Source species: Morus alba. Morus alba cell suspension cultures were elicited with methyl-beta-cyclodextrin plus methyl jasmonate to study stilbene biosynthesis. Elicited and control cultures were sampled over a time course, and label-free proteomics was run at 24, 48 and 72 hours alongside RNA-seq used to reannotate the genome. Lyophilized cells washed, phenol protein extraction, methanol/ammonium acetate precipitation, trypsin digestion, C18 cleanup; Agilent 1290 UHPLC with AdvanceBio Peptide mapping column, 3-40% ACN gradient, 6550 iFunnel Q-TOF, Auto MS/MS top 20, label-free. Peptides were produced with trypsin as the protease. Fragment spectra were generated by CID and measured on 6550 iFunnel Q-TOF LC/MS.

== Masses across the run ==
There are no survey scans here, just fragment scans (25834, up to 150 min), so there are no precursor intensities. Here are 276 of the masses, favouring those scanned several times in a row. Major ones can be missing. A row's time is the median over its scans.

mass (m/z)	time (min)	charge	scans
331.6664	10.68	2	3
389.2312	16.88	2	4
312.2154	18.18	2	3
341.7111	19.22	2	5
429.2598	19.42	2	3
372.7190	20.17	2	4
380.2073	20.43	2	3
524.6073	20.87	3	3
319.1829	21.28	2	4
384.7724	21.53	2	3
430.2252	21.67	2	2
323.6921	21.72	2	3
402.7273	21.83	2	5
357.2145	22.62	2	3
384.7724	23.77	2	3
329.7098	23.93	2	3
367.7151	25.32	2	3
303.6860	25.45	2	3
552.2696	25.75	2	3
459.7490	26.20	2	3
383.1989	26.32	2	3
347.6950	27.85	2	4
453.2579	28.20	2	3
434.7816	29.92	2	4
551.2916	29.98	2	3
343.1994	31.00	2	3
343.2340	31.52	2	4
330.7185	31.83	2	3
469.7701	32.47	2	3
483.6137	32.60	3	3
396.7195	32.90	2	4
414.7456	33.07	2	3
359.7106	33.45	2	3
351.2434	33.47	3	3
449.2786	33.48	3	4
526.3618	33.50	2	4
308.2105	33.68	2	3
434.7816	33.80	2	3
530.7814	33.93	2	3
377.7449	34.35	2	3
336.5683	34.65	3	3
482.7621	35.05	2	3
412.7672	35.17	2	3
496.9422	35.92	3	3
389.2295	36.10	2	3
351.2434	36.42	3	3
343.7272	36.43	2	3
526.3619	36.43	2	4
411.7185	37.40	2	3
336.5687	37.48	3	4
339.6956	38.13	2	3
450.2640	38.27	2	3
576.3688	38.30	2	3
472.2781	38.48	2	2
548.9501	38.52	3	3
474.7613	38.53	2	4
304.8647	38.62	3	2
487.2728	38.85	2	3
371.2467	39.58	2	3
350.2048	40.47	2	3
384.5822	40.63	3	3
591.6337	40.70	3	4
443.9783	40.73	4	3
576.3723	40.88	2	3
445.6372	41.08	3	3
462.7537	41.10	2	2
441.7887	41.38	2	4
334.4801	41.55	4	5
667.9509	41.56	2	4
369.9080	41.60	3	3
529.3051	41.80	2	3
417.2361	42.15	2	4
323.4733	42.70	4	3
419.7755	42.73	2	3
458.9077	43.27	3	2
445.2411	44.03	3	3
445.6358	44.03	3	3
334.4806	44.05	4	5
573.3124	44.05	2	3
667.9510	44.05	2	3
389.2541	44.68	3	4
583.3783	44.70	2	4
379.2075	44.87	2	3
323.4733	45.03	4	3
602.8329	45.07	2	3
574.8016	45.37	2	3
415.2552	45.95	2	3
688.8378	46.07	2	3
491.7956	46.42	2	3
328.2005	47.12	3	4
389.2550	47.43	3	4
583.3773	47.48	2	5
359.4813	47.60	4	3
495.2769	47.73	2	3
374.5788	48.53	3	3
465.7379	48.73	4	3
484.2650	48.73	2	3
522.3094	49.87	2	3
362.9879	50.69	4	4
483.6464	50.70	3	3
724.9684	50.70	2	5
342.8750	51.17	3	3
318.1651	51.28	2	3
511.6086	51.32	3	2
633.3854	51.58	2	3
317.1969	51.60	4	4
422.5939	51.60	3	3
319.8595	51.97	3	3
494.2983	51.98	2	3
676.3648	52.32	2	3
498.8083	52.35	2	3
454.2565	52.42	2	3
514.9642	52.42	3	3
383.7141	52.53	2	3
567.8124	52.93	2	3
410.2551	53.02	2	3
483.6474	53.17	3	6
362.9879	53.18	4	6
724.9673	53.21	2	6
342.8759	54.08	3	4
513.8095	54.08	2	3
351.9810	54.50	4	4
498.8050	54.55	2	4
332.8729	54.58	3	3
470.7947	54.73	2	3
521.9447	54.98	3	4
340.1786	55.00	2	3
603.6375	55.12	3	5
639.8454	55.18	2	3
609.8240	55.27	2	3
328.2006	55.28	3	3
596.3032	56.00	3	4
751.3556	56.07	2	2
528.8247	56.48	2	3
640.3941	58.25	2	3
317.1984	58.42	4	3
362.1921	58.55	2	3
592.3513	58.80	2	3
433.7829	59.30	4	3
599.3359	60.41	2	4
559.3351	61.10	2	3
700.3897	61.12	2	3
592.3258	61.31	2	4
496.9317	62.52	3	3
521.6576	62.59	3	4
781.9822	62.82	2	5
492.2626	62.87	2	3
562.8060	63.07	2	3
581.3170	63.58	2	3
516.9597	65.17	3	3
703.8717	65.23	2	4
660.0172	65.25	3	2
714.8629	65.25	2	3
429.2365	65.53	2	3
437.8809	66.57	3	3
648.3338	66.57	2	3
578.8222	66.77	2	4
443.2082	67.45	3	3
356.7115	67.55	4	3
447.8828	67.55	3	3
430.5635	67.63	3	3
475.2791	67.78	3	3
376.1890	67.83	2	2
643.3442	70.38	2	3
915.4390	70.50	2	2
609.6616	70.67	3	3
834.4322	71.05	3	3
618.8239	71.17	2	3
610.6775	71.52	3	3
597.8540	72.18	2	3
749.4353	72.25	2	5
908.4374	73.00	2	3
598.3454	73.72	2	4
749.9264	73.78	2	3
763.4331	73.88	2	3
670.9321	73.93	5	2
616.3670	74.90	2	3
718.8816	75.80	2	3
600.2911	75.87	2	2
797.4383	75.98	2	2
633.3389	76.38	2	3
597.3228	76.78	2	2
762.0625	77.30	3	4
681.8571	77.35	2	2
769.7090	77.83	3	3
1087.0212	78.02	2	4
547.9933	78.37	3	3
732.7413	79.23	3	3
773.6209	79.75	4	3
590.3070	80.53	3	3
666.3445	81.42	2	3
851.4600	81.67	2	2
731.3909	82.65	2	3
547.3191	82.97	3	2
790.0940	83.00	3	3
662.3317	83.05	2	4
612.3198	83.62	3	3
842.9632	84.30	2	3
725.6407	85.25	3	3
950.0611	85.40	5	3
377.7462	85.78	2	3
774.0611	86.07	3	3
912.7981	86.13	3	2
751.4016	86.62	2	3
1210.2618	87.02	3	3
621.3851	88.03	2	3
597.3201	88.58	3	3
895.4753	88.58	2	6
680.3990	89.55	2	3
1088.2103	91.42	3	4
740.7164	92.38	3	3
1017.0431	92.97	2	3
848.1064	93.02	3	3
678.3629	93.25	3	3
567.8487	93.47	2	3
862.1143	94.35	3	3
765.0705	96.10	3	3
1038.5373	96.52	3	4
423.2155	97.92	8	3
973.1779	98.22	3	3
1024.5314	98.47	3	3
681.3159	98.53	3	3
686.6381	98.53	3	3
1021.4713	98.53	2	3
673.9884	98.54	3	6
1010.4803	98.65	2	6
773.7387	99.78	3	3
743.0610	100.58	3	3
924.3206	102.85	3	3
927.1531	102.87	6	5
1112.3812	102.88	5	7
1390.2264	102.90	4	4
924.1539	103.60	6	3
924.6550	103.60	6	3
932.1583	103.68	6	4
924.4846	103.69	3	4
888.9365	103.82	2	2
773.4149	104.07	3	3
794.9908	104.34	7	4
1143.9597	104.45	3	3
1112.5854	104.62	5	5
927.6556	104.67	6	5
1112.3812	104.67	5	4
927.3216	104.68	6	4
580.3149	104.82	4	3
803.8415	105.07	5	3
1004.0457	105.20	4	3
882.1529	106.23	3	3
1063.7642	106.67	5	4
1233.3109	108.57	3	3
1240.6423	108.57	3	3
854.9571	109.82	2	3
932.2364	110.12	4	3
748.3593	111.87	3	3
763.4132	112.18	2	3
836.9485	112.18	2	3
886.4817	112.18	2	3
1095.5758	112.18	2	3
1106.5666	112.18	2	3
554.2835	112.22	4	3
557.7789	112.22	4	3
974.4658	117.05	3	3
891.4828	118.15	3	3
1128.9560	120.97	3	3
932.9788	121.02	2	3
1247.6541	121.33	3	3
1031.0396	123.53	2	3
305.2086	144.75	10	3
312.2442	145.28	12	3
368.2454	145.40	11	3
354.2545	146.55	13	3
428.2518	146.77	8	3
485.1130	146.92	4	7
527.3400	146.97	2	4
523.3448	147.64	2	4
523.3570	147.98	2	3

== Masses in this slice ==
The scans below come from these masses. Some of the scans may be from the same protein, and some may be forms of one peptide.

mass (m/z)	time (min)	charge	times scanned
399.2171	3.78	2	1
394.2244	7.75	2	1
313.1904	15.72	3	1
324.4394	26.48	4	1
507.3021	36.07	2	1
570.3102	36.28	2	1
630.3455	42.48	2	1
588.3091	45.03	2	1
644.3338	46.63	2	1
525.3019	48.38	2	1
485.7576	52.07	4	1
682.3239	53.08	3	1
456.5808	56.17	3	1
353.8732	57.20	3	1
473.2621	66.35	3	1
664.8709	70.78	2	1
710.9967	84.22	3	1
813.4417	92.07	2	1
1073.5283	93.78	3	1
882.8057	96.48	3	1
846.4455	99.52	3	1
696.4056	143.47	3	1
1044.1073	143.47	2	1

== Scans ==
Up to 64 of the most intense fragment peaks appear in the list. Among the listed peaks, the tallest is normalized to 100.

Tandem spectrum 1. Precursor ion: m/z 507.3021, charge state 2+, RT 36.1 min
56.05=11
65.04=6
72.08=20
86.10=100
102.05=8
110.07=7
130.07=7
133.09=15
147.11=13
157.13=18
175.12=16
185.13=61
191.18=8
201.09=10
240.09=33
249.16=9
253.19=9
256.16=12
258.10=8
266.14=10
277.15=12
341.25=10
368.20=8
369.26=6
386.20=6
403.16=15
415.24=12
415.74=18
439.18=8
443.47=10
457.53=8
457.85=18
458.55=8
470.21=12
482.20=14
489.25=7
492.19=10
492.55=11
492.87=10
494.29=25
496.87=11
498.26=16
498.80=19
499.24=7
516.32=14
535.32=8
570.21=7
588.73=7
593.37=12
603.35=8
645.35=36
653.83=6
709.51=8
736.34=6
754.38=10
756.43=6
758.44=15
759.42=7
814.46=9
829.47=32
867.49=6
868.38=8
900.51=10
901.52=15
Peptide matches:
- IAALEQQIK: 99%
Matched peaks:
* 86.10 = imm(L/I)
* 102.05 = imm(E)
* 147.11 = y1
* 157.13 = a2
* 185.13 = b2
* 256.16 = b3
* 415.24 = y7^2
* 498.80 = parent-17^2
* 516.32 = y4
* 645.35 = y5
* 758.44 = y6
* 829.47 = y7
* 867.49 = b8
* 900.51 = y8

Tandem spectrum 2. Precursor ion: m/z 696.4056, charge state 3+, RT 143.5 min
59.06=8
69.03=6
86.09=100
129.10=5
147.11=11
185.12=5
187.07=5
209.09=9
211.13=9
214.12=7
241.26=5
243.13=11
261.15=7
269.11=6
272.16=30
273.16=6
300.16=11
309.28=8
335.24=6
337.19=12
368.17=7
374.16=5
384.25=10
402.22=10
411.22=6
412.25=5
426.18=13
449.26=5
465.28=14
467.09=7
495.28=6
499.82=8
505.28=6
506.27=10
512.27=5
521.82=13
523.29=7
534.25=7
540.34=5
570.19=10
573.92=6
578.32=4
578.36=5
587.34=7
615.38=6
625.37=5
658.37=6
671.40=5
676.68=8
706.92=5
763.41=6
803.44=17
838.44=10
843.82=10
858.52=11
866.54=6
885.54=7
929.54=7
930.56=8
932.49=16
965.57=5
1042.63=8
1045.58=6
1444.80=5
Peptide matches:
- SALFGGVLLALIEGAGIMLNK: 90%
Matched peaks:
* 86.09 = imm(L/I)
* 214.12 = internal GGV
* 261.15 = y2
* 272.16 = b3
* 300.16 = internal IEG
* 402.22 = y8^2
* 505.28 = y4
* 523.29 = y10^2
* 658.37 = y6-17
* 803.44 = y8
* 858.52 = b9
* 929.54 = b10
* 932.49 = y9
* 1042.63 = b11
* 1045.58 = y10

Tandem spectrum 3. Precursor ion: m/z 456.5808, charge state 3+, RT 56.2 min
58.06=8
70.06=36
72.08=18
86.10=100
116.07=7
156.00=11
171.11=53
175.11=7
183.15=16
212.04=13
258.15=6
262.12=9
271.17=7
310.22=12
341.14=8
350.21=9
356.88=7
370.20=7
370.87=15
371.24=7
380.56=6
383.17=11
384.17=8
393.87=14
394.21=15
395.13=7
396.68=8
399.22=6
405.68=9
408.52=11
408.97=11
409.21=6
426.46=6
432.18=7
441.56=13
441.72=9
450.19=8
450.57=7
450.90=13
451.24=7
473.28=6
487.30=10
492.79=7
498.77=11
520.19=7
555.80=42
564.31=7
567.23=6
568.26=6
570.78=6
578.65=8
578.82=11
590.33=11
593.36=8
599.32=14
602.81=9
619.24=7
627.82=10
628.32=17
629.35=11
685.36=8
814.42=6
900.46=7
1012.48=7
Peptide matches:
- LGSPLSWEHITK: 85%
Matched peaks:
* 70.06 = imm(P)
* 86.10 = imm(L/I)
* 116.07 = y2-17^2
* 171.11 = b2
* 258.15 = b3
* 370.87 = y9^3
* 450.57 = parent-18^3
* 450.90 = parent-17^3
* 555.80 = y9^2
* 599.32 = y10^2
* 627.82 = y11^2
* 900.46 = y7

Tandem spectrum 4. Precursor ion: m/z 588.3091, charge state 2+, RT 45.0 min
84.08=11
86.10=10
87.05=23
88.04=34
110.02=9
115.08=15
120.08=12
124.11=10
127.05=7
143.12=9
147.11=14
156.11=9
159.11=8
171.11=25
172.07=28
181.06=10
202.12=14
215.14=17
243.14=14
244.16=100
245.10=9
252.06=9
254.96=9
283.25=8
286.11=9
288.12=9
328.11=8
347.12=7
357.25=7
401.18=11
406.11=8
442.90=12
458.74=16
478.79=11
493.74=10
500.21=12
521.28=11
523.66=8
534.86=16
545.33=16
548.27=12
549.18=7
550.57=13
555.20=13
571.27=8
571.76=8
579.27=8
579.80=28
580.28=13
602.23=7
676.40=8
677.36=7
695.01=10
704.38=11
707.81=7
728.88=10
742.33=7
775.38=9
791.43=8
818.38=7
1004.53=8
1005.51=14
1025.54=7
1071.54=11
Peptide matches:
- NGNVDTAFIPK: 99%
Matched peaks:
* 84.08 = imm(K-17)
* 86.10 = imm(L/I)
* 87.05 = a1
* 88.04 = imm(D)
* 120.08 = imm(F)
* 147.11 = y1
* 172.07 = b2
* 244.16 = y2
* 286.11 = b3
* 357.25 = y3
* 500.21 = b5
* 579.80 = parent-17^2
* 676.40 = y6
* 791.43 = y7
* 1004.53 = y9

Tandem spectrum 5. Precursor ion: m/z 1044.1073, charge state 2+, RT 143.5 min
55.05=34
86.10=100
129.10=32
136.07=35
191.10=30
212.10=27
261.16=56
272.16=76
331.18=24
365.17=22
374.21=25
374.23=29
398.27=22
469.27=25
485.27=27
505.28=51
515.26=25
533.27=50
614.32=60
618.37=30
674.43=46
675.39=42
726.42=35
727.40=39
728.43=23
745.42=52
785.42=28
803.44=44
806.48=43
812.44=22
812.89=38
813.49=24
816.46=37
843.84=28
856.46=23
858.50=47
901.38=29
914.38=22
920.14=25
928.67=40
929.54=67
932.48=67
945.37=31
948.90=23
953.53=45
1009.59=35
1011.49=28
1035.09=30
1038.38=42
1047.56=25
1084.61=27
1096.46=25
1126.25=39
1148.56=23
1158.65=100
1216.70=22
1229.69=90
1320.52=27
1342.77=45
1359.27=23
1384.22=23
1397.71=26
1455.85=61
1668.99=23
The same neutral mass as scan 2, at another charge and at about the same time. The peaks in common include scan 2's b3, b10, y2, y4, y8 and y9.
Peptide matches:
- SALFGGVLLALIEGAGIMLNK: 99%
Matched peaks:
* 86.10 = imm(L/I)
* 261.16 = y2
* 272.16 = b3
* 374.23 = y3
* 505.28 = y4
* 515.26 = b6-18
* 533.27 = b6
* 614.32 = b7-18
* 618.37 = y5
* 675.39 = y6
* 727.40 = b8-18
* 728.43 = y14^2
* 745.42 = b8
* 803.44 = y8
* 806.48 = y16^2
* 858.50 = b9
* 929.54 = b10
* 932.48 = y9
* 1035.09 = parent-18^2
* 1158.65 = y11
* 1229.69 = y12
* 1342.77 = y13
* 1455.85 = y14
* 1668.99 = y17

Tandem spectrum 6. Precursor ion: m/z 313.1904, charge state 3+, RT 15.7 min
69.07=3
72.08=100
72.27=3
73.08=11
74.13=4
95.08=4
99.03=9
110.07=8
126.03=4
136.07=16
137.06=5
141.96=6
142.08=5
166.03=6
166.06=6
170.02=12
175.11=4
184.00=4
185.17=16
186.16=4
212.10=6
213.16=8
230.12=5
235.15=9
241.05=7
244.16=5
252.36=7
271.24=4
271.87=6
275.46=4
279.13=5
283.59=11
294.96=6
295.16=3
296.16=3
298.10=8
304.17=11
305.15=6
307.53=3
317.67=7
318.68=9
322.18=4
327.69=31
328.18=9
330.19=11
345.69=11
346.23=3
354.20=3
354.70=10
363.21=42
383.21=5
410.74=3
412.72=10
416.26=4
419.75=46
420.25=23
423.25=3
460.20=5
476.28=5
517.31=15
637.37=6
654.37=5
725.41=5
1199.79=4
Peptide matches:
- VLAHTQIR: 99%
Matched peaks:
* 72.08 = imm(V)
* 73.08 = imm(V) M+1
* 110.07 = imm(H)
* 185.17 = a2
* 212.10 = internal TQ-18
* 213.16 = b2
* 230.12 = internal TQ
* 318.68 = y5-18^2
* 327.69 = y5^2
* 354.20 = y6-18^2
* 354.70 = y6-17^2
* 363.21 = y6^2
* 410.74 = y7-18^2
* 416.26 = y3
* 419.75 = y7^2
* 517.31 = y4
* 654.37 = y5
* 725.41 = y6

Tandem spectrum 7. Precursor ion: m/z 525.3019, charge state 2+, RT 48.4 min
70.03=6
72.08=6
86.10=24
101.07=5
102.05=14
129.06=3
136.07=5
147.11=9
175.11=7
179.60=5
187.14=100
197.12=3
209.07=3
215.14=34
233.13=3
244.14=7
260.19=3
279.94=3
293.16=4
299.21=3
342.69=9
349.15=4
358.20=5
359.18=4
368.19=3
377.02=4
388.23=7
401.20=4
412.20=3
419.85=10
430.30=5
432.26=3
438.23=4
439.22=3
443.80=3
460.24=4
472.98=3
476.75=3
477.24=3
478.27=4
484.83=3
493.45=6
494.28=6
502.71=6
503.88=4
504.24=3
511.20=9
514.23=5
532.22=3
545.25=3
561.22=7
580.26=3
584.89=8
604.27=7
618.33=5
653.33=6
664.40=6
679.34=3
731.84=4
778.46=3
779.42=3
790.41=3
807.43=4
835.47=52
Peptide matches:
- TIGNYAAVLK: 98%
Matched peaks:
* 72.08 = imm(V)
* 86.10 = imm(L/I)
* 136.07 = imm(Y)
* 187.14 = a2
* 197.12 = b2-18
* 215.14 = b2
* 349.15 = internal NYA
* 368.19 = b4-18
* 430.30 = y4
* 664.40 = y6
* 778.46 = y7
* 790.41 = b8
* 835.47 = y8

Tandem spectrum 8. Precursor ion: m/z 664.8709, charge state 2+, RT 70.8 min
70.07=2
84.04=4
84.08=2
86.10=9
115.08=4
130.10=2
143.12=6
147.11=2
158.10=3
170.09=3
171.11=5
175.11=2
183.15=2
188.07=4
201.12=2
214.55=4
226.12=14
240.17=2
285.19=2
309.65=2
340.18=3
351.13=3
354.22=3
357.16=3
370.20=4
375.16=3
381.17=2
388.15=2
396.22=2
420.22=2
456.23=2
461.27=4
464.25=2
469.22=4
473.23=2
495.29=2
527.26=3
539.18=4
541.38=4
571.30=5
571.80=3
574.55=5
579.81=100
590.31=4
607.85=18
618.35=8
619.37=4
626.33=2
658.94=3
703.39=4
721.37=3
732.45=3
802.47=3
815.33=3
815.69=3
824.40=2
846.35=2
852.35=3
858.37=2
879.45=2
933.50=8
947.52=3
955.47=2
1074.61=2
Peptide matches:
- GLPQMVIESINK: 99%
Matched peaks:
* 70.07 = imm(P)
* 86.10 = imm(L/I)
* 143.12 = a2
* 147.11 = y1
* 171.11 = b2
* 226.12 = internal PQ
* 240.17 = a3
* 357.16 = internal PQM
* 396.22 = b4
* 461.27 = y4
* 527.26 = b5
* 571.30 = y10-17^2
* 579.81 = y10^2
* 590.31 = y5
* 626.33 = b6
* 703.39 = y6
* 802.47 = y7
* 933.50 = y8

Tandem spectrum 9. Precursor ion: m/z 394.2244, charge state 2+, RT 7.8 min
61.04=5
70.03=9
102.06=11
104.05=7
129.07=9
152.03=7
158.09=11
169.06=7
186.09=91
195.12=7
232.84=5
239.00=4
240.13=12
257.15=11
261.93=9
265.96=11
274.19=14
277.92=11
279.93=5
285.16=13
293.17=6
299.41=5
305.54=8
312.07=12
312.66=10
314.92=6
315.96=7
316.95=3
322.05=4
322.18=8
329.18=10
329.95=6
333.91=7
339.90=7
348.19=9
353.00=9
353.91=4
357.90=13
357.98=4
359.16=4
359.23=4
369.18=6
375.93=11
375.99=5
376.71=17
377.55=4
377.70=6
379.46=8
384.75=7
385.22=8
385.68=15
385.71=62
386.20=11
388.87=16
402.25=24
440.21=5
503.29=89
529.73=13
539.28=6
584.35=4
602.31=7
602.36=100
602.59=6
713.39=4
Peptide matches:
- GQVTQVR: 95%
Matched peaks:
* 158.09 = a2
* 169.06 = b2-17
* 186.09 = b2
* 274.19 = y2
* 285.16 = b3
* 293.17 = y5-17^2
* 369.18 = b4-17
* 385.22 = parent-18^2
* 385.71 = parent-17^2
* 386.20 = b4
* 402.25 = y3
* 503.29 = y4
* 584.35 = y5-18
* 602.36 = y5
* 713.39 = y6-17

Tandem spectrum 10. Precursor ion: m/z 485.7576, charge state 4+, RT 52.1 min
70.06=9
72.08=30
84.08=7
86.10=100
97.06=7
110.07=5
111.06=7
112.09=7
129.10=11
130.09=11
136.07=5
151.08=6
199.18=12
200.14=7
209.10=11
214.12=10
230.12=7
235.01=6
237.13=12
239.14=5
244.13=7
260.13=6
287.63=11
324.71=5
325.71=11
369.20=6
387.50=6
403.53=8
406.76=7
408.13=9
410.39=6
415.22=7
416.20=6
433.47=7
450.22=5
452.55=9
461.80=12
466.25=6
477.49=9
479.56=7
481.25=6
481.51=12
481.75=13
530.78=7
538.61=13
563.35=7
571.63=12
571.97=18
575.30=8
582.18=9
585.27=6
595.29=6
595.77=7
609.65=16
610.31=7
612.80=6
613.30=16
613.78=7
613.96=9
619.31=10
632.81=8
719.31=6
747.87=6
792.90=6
Peptide matches:
- LNVHLVAHSHDDVGWLK: 90%
Matched peaks:
* 72.08 = imm(V)
* 84.08 = imm(K-17)
* 86.10 = imm(L/I)
* 110.07 = imm(H)
* 130.09 = y1-17
* 481.25 = parent-18^4
* 538.61 = y14^3
* 571.63 = y15^3
* 571.97 = y15^3 M+1
* 609.65 = y16^3
* 632.81 = y11^2
* 747.87 = b14^2

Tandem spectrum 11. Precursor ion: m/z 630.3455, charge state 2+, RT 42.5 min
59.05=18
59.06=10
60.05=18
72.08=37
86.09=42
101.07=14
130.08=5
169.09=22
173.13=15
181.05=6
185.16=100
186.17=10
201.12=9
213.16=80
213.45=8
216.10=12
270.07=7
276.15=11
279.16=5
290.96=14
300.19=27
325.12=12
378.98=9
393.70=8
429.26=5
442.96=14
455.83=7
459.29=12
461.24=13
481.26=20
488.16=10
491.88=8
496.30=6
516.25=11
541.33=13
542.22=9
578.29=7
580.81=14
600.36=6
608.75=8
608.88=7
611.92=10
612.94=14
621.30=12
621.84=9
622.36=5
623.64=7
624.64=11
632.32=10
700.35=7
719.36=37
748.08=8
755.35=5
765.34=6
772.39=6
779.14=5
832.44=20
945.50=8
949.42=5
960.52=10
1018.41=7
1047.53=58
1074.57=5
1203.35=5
Peptide matches:
- VISQIINESTR: 35%
Matched peaks:
* 72.08 = imm(V)
* 86.09 = imm(L/I)
* 101.07 = imm(Q)
* 173.13 = internal IS-28
* 185.16 = a2
* 201.12 = internal IS
* 213.16 = b2
* 216.10 = internal SQ
* 300.19 = b3
* 541.33 = b5
* 580.81 = y10^2
* 719.36 = y6
* 832.44 = y7
* 960.52 = y8
* 1047.53 = y9

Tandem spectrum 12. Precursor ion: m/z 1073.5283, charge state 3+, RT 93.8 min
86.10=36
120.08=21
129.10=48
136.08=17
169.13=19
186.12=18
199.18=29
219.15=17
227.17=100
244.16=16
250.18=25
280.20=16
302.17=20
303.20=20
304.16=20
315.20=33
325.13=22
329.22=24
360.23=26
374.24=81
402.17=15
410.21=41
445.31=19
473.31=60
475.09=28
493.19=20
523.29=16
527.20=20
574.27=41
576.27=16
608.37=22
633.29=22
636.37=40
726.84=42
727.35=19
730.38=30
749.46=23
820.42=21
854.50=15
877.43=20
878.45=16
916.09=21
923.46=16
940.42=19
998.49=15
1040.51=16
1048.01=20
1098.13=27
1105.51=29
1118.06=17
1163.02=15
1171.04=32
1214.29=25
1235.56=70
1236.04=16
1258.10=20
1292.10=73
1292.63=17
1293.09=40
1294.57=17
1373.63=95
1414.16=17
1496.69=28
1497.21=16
Peptide matches:
- LIFVYIEMDNEDVGKPVSEYFGVSGDAPK: 99%
Matched peaks:
* 86.10 = imm(L/I)
* 120.08 = imm(F)
* 129.10 = y1-18
* 136.08 = imm(Y)
* 186.12 = internal GK
* 199.18 = a2
* 227.17 = b2
* 244.16 = y2
* 315.20 = y3
* 374.24 = b3
* 410.21 = internal FVY
* 445.31 = a4
* 473.31 = b4
* 523.29 = internal IFVY
* 574.27 = y6
* 576.27 = y11-18^2
* 636.37 = b5
* 730.38 = y8
* 749.46 = b6
* 877.43 = y9
* 923.46 = b16-18^2
* 1040.51 = y10
* 1048.01 = y20^2
* 1105.51 = y21^2
* 1171.04 = y22^2
* 1235.56 = y23^2
* 1292.10 = y24^2
* 1373.63 = y25^2
* 1414.16 = y26-18^2
* 1496.69 = y27^2

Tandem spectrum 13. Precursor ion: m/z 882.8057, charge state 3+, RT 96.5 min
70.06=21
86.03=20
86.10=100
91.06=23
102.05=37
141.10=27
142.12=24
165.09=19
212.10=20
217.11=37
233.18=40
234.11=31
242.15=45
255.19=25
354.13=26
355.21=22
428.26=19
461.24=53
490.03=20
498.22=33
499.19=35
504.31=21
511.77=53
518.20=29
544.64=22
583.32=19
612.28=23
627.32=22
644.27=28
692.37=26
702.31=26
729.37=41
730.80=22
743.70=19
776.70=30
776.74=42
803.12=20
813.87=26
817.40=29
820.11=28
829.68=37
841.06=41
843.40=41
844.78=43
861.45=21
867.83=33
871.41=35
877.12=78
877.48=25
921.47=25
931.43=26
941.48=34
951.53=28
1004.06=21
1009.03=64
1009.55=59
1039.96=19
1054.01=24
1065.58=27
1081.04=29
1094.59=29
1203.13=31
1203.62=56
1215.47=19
Peptide matches:
- LQSVLDVMKPEDVGLTPELPYFR: 60%
Matched peaks:
* 70.06 = imm(P)
* 86.10 = imm(L/I)
* 102.05 = imm(E)
* 242.15 = b2
* 428.26 = b4
* 461.24 = y7^2
* 498.22 = internal PEDVG
* 511.77 = y8^2
* 877.12 = parent-17^3
* 921.47 = y7
* 1094.59 = b10-17
* 1203.13 = y21^2
* 1203.62 = y21^2 M+1

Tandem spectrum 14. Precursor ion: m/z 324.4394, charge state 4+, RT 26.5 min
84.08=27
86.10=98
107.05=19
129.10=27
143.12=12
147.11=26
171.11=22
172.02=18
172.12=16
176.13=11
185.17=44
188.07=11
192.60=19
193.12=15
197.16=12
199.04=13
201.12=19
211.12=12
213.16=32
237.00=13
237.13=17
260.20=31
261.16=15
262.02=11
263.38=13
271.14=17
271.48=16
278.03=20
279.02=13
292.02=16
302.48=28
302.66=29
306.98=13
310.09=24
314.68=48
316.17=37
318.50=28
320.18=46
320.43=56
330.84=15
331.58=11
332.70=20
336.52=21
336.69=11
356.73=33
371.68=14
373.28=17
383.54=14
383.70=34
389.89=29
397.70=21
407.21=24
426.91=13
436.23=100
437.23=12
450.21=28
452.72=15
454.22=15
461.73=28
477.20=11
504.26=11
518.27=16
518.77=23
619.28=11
Peptide matches:
- HKLDHYQILK: 80%
Matched peaks:
* 84.08 = imm(K-17)
* 86.10 = imm(L/I)
* 129.10 = y1-18
* 147.11 = y1
* 260.20 = y2
* 316.17 = b5^2
* 320.18 = parent-17^4
* 320.43 = parent-17^4 M+1
* 332.70 = y5^2
* 373.28 = y3
* 383.54 = b9^3
* 397.70 = b6^2
* 452.72 = b7-18^2
* 461.73 = b7^2
* 518.27 = b8^2

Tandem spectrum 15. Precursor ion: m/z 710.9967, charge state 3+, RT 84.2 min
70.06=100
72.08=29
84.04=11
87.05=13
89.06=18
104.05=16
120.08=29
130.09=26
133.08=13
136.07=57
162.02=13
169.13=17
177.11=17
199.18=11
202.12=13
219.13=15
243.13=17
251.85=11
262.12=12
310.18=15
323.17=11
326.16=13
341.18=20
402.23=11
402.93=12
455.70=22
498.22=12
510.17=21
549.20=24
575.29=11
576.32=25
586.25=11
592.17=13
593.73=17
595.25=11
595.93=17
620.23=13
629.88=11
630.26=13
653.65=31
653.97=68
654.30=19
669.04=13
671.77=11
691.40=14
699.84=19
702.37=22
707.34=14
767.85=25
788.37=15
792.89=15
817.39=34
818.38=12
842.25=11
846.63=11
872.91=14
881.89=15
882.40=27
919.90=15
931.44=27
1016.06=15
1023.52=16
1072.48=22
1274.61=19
Peptide matches:
- N[Deamidated]GPVEVDFTVYEDFAHYK: 60%
Matched peaks:
* 70.06 = imm(P)
* 72.08 = imm(V)
* 130.09 = y1-17
* 136.07 = imm(Y)
* 310.18 = y2
* 498.22 = b5
* 767.85 = y12^2
* 817.39 = y13^2
* 872.91 = y14-18^2
* 881.89 = y14^2
* 882.40 = y14^2 M+1
* 931.44 = y15^2
* 1072.48 = y8

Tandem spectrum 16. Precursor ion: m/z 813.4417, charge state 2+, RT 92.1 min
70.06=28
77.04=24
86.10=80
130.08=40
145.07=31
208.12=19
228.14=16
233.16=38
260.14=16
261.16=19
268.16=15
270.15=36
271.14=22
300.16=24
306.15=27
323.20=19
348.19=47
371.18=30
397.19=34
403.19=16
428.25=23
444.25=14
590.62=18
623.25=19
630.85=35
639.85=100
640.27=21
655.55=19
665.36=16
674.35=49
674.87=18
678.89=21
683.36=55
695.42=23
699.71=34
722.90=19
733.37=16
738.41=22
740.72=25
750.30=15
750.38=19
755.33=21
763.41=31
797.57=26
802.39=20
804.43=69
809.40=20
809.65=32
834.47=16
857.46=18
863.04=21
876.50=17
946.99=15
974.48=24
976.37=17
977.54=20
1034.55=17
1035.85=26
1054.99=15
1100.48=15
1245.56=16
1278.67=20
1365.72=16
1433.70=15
Peptide matches:
- LFSPFGTITSAVVMR: 90%
Matched peaks:
* 70.06 = imm(P)
* 86.10 = imm(L/I)
* 233.16 = a2
* 261.16 = b2
* 306.15 = y2
* 348.19 = b3
* 403.19 = internal PFGT
* 630.85 = y12-18^2
* 639.85 = y12^2
* 674.35 = y13-18^2
* 683.36 = y13^2
* 750.38 = b7
* 763.41 = y7
* 804.43 = parent-18^2
* 876.50 = y8
* 977.54 = y9
* 1034.55 = y10
* 1278.67 = y12
* 1365.72 = y13

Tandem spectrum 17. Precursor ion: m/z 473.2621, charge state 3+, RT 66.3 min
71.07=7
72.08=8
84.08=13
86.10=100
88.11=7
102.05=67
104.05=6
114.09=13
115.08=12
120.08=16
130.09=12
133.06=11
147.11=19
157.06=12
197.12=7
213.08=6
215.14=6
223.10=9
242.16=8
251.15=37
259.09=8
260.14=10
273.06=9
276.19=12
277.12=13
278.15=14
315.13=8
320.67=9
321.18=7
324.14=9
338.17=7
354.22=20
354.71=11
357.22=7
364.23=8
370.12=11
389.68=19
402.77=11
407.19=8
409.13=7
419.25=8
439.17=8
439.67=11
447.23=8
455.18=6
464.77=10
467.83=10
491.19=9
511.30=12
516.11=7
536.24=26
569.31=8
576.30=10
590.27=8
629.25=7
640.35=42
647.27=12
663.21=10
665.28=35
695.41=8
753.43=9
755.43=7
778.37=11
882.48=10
Peptide matches:
- TSPRPTLSGIQMK with an M+2 precursor: 45%
Matched peaks:
* 86.10 = imm(L/I)
* 104.05 = imm(M)
* 130.09 = y1-17
* 147.11 = y1
* 260.14 = y2-18
* 278.15 = y2
* 320.67 = b6^2
* 640.35 = b6
* 753.43 = b7

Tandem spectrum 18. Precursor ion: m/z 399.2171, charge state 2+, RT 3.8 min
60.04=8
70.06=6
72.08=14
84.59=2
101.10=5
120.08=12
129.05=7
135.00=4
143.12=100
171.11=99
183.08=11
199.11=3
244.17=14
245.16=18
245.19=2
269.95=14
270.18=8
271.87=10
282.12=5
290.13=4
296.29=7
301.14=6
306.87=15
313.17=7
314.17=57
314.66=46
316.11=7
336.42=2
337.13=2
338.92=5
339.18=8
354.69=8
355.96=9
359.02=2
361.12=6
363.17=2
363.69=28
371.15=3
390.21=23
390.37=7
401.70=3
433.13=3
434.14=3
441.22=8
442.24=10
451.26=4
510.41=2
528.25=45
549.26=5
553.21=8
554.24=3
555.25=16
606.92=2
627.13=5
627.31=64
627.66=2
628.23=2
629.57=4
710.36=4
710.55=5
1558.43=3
Peptide matches:
- AVVSEHR: 85%
Matched peaks:
* 60.04 = imm(S)
* 72.08 = imm(V)
* 143.12 = a2
* 171.11 = b2
* 270.18 = b3
* 314.17 = y5^2
* 354.69 = y6-18^2
* 363.69 = y6^2
* 390.21 = parent-18^2
* 441.22 = y3
* 528.25 = y4
* 627.31 = y5

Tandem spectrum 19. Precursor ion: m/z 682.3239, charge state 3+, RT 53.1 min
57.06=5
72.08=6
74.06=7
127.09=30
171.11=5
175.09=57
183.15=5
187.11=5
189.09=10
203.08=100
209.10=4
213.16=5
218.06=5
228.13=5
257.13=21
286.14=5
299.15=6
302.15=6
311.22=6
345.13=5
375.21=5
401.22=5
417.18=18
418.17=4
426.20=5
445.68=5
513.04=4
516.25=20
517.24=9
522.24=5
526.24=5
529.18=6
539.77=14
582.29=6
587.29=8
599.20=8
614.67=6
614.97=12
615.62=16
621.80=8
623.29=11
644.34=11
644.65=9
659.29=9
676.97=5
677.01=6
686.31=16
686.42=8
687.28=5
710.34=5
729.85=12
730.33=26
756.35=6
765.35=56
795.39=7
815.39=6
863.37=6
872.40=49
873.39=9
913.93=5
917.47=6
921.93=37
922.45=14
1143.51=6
Peptide matches:
- AMVDVASEVGADAVAHGC[Carbamidomethyl]TGK: 99%
Matched peaks:
* 72.08 = imm(V)
* 171.11 = internal VA
* 175.09 = a2
* 187.11 = y2-17
* 203.08 = b2
* 302.15 = b3
* 417.18 = b4
* 516.25 = b5
* 522.24 = y5
* 587.29 = b6
* 621.80 = y13^2
* 659.29 = y6
* 686.31 = y14^2
* 730.33 = y7
* 756.35 = y16-18^2
* 765.35 = y16^2
* 872.40 = y18^2
* 921.93 = y19^2
* 1143.51 = y12

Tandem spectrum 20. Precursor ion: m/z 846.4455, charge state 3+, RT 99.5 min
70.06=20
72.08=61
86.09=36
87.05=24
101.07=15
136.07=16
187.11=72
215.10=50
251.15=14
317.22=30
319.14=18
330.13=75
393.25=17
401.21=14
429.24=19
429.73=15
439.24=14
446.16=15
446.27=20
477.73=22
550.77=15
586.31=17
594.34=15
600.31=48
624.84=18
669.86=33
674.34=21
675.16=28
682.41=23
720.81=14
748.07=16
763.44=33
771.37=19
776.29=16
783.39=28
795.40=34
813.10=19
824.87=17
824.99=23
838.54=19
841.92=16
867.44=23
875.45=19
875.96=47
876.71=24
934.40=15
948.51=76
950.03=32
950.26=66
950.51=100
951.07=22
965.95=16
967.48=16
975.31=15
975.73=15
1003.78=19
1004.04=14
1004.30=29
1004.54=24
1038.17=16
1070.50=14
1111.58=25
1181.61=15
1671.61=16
Peptide matches:
- FGNIELNPSAGVLNYGQGLFEGLK: 90%
Matched peaks:
* 70.06 = imm(P)
* 72.08 = imm(V)
* 86.09 = imm(L/I)
* 101.07 = imm(Q)
* 136.07 = imm(Y)
* 317.22 = y3
* 319.14 = b3
* 429.24 = y4-17
* 446.27 = y4
* 669.86 = y12^2
* 674.34 = b6
* 763.44 = y7
* 771.37 = b7-17
* 867.44 = b8-18
* 875.45 = y17^2
* 948.51 = y9
* 1111.58 = y10
* 1181.61 = b12-18

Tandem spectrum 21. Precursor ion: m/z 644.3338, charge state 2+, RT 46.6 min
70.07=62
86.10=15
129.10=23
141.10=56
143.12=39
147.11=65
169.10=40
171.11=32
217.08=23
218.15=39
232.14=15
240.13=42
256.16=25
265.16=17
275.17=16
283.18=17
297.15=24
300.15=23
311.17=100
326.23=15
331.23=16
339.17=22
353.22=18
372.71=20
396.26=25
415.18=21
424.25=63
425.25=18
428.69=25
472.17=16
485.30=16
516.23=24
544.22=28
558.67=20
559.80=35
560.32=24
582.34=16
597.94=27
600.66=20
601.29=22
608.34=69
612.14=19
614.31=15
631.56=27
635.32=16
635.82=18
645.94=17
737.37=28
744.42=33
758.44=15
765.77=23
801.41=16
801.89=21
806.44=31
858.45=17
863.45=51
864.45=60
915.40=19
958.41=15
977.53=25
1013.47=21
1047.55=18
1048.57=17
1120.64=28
Peptide matches:
- GLEDELQEVQK: 90%
Matched peaks:
* 86.10 = imm(L/I)
* 129.10 = y1-18
* 143.12 = a2
* 147.11 = y1
* 171.11 = b2
* 275.17 = y2
* 300.15 = b3
* 372.71 = y6^2
* 415.18 = b4
* 516.23 = a5
* 544.22 = b5
* 614.31 = y5-17
* 635.32 = parent-18^2
* 635.82 = parent-17^2
* 744.42 = y6
* 1013.47 = b9
Likely also present: APAALGPYSQAIK, charge 2, m/z 643.86; its peaks: b2 169.10, b3 240.13, y3 331.23, b5 424.25, y7 806.44

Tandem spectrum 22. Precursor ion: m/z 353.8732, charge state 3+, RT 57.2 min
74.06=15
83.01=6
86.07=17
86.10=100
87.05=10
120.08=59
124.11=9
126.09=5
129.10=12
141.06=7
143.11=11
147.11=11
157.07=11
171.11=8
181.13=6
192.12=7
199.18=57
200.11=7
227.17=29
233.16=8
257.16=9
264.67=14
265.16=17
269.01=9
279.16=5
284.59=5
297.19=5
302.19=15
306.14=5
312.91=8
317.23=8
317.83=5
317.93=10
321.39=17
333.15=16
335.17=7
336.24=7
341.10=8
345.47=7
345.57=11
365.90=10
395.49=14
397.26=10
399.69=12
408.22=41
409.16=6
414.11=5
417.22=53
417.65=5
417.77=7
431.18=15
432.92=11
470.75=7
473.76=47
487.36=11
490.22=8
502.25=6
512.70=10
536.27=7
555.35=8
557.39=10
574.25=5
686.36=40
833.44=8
Peptide matches:
- LLFGTMHIK: 95%
Matched peaks:
* 74.06 = y1^2
* 86.10 = imm(L/I)
* 120.08 = imm(F)
* 129.10 = y1-18
* 147.11 = y1
* 199.18 = a2
* 227.17 = b2
* 306.14 = internal FGT
* 335.17 = y6-17^2
* 397.26 = y3
* 408.22 = y7-18^2
* 417.22 = y7^2
* 473.76 = y8^2
* 686.36 = y6
* 833.44 = y7

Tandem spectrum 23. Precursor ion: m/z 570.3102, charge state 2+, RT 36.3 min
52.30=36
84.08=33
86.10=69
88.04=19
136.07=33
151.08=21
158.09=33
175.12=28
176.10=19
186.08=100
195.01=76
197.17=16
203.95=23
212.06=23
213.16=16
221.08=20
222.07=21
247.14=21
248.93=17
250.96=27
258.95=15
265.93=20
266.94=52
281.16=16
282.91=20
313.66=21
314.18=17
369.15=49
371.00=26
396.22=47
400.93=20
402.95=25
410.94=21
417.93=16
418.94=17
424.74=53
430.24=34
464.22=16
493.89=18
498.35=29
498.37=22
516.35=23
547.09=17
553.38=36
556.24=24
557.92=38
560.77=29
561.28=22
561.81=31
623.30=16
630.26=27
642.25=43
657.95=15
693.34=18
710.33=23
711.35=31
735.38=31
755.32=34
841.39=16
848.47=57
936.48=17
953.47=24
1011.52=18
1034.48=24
Peptide matches:
- KYLLGTSMAR: 90%
Matched peaks:
* 86.10 = imm(L/I)
* 136.07 = imm(Y)
* 158.09 = y1-17
* 175.12 = y1
* 424.74 = y8^2
* 464.22 = y4
* 561.81 = parent-17^2
* 735.38 = y7
* 848.47 = y8
* 1011.52 = y9

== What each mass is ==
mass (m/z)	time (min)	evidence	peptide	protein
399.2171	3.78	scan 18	AVVSEHR	CBS domain-containing protein CBSX3 (W9R5S5)
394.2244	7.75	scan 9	GQVTQVR	Nicotinamide mononucleotide adenylyltransferase 1 (W9RZ99)
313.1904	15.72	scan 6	VLAHTQIR	60S ribosomal protein L3 (W9S5Y9)
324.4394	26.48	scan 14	HKLDHYQILK (uncertain)	50S ribosomal protein L23, chloroplastic (W9R299), if the peptide is right
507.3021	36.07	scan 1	IAALEQQIK	acetyl-CoA carboxytransferase (W9RPK5)
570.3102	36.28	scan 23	KYLLGTSMAR	argininosuccinate synthase (W9S1K2)
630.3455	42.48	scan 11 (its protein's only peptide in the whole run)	VISQIINESTR (only a guess)	Cytochrome P450 734A1 (W9QNP7), if the peptide is right (rests on one peptide)
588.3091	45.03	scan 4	NGNVDTAFIPK	Biotin carboxylase (W9RVM8)
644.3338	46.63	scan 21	GLEDELQEVQK	Acid phosphatase 1 (W9QWY6)
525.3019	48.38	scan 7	TIGNYAAVLK	Branched-chain-amino-acid aminotransferase (W9RKD9)
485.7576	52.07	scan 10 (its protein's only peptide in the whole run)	LNVHLVAHSHDDVGWLK	Lysosomal alpha-mannosidase (W9RB72) (rests on one peptide)
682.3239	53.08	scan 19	AMVDVASEVGADAVAHGC[Carbamidomethyl]TGK	argininosuccinate synthase (W9S1K2)
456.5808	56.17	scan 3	LGSPLSWEHITK	Aspartate aminotransferase (W9RZ69)
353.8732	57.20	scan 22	LLFGTMHIK	cysteine dioxygenase (W9SHQ8)
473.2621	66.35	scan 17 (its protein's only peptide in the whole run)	TSPRPTLSGIQMK with an M+2 precursor (only a guess)	ABC-type xenobiotic transporter (W9QPM9), if the peptide is right (rests on one peptide)
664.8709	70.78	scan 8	GLPQMVIESINK	Actin-related protein 4 (W9R529)
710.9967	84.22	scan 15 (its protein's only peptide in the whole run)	N[Deamidated]GPVEVDFTVYEDFAHYK (uncertain)	Cathepsin B (W9RK15), if the peptide is right (rests on one peptide)
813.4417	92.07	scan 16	LFSPFGTITSAVVMR	Polyadenylate-binding protein (W9QI86)
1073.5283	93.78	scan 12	LIFVYIEMDNEDVGKPVSEYFGVSGDAPK	Protein disulfide-isomerase (W9RV77)
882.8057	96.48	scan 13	LQSVLDVMKPEDVGLTPELPYFR (uncertain)	cysteine dioxygenase (W9SHQ8), if the peptide is right
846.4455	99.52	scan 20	FGNIELNPSAGVLNYGQGLFEGLK	Branched-chain-amino-acid aminotransferase (W9RKD9)
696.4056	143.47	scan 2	SALFGGVLLALIEGAGIMLNK	Mitochondrial import inner membrane translocase subunit TIM17-2 (W9SV38)
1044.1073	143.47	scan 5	SALFGGVLLALIEGAGIMLNK	Mitochondrial import inner membrane translocase subunit TIM17-2 (W9SV38)

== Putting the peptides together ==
- Scans 7 and 20: 2 peptides of Branched-chain-amino-acid aminotransferase (L484_007773, W9RKD9, Morus notabilis). These scans cover residues 116-139 and 262-271 of its 415 residues.
- Scans 19 and 23: 2 peptides of argininosuccinate synthase (L484_002180, W9S1K2, Morus notabilis). These scans cover residues 105-114 and 626-646 of its 925 residues.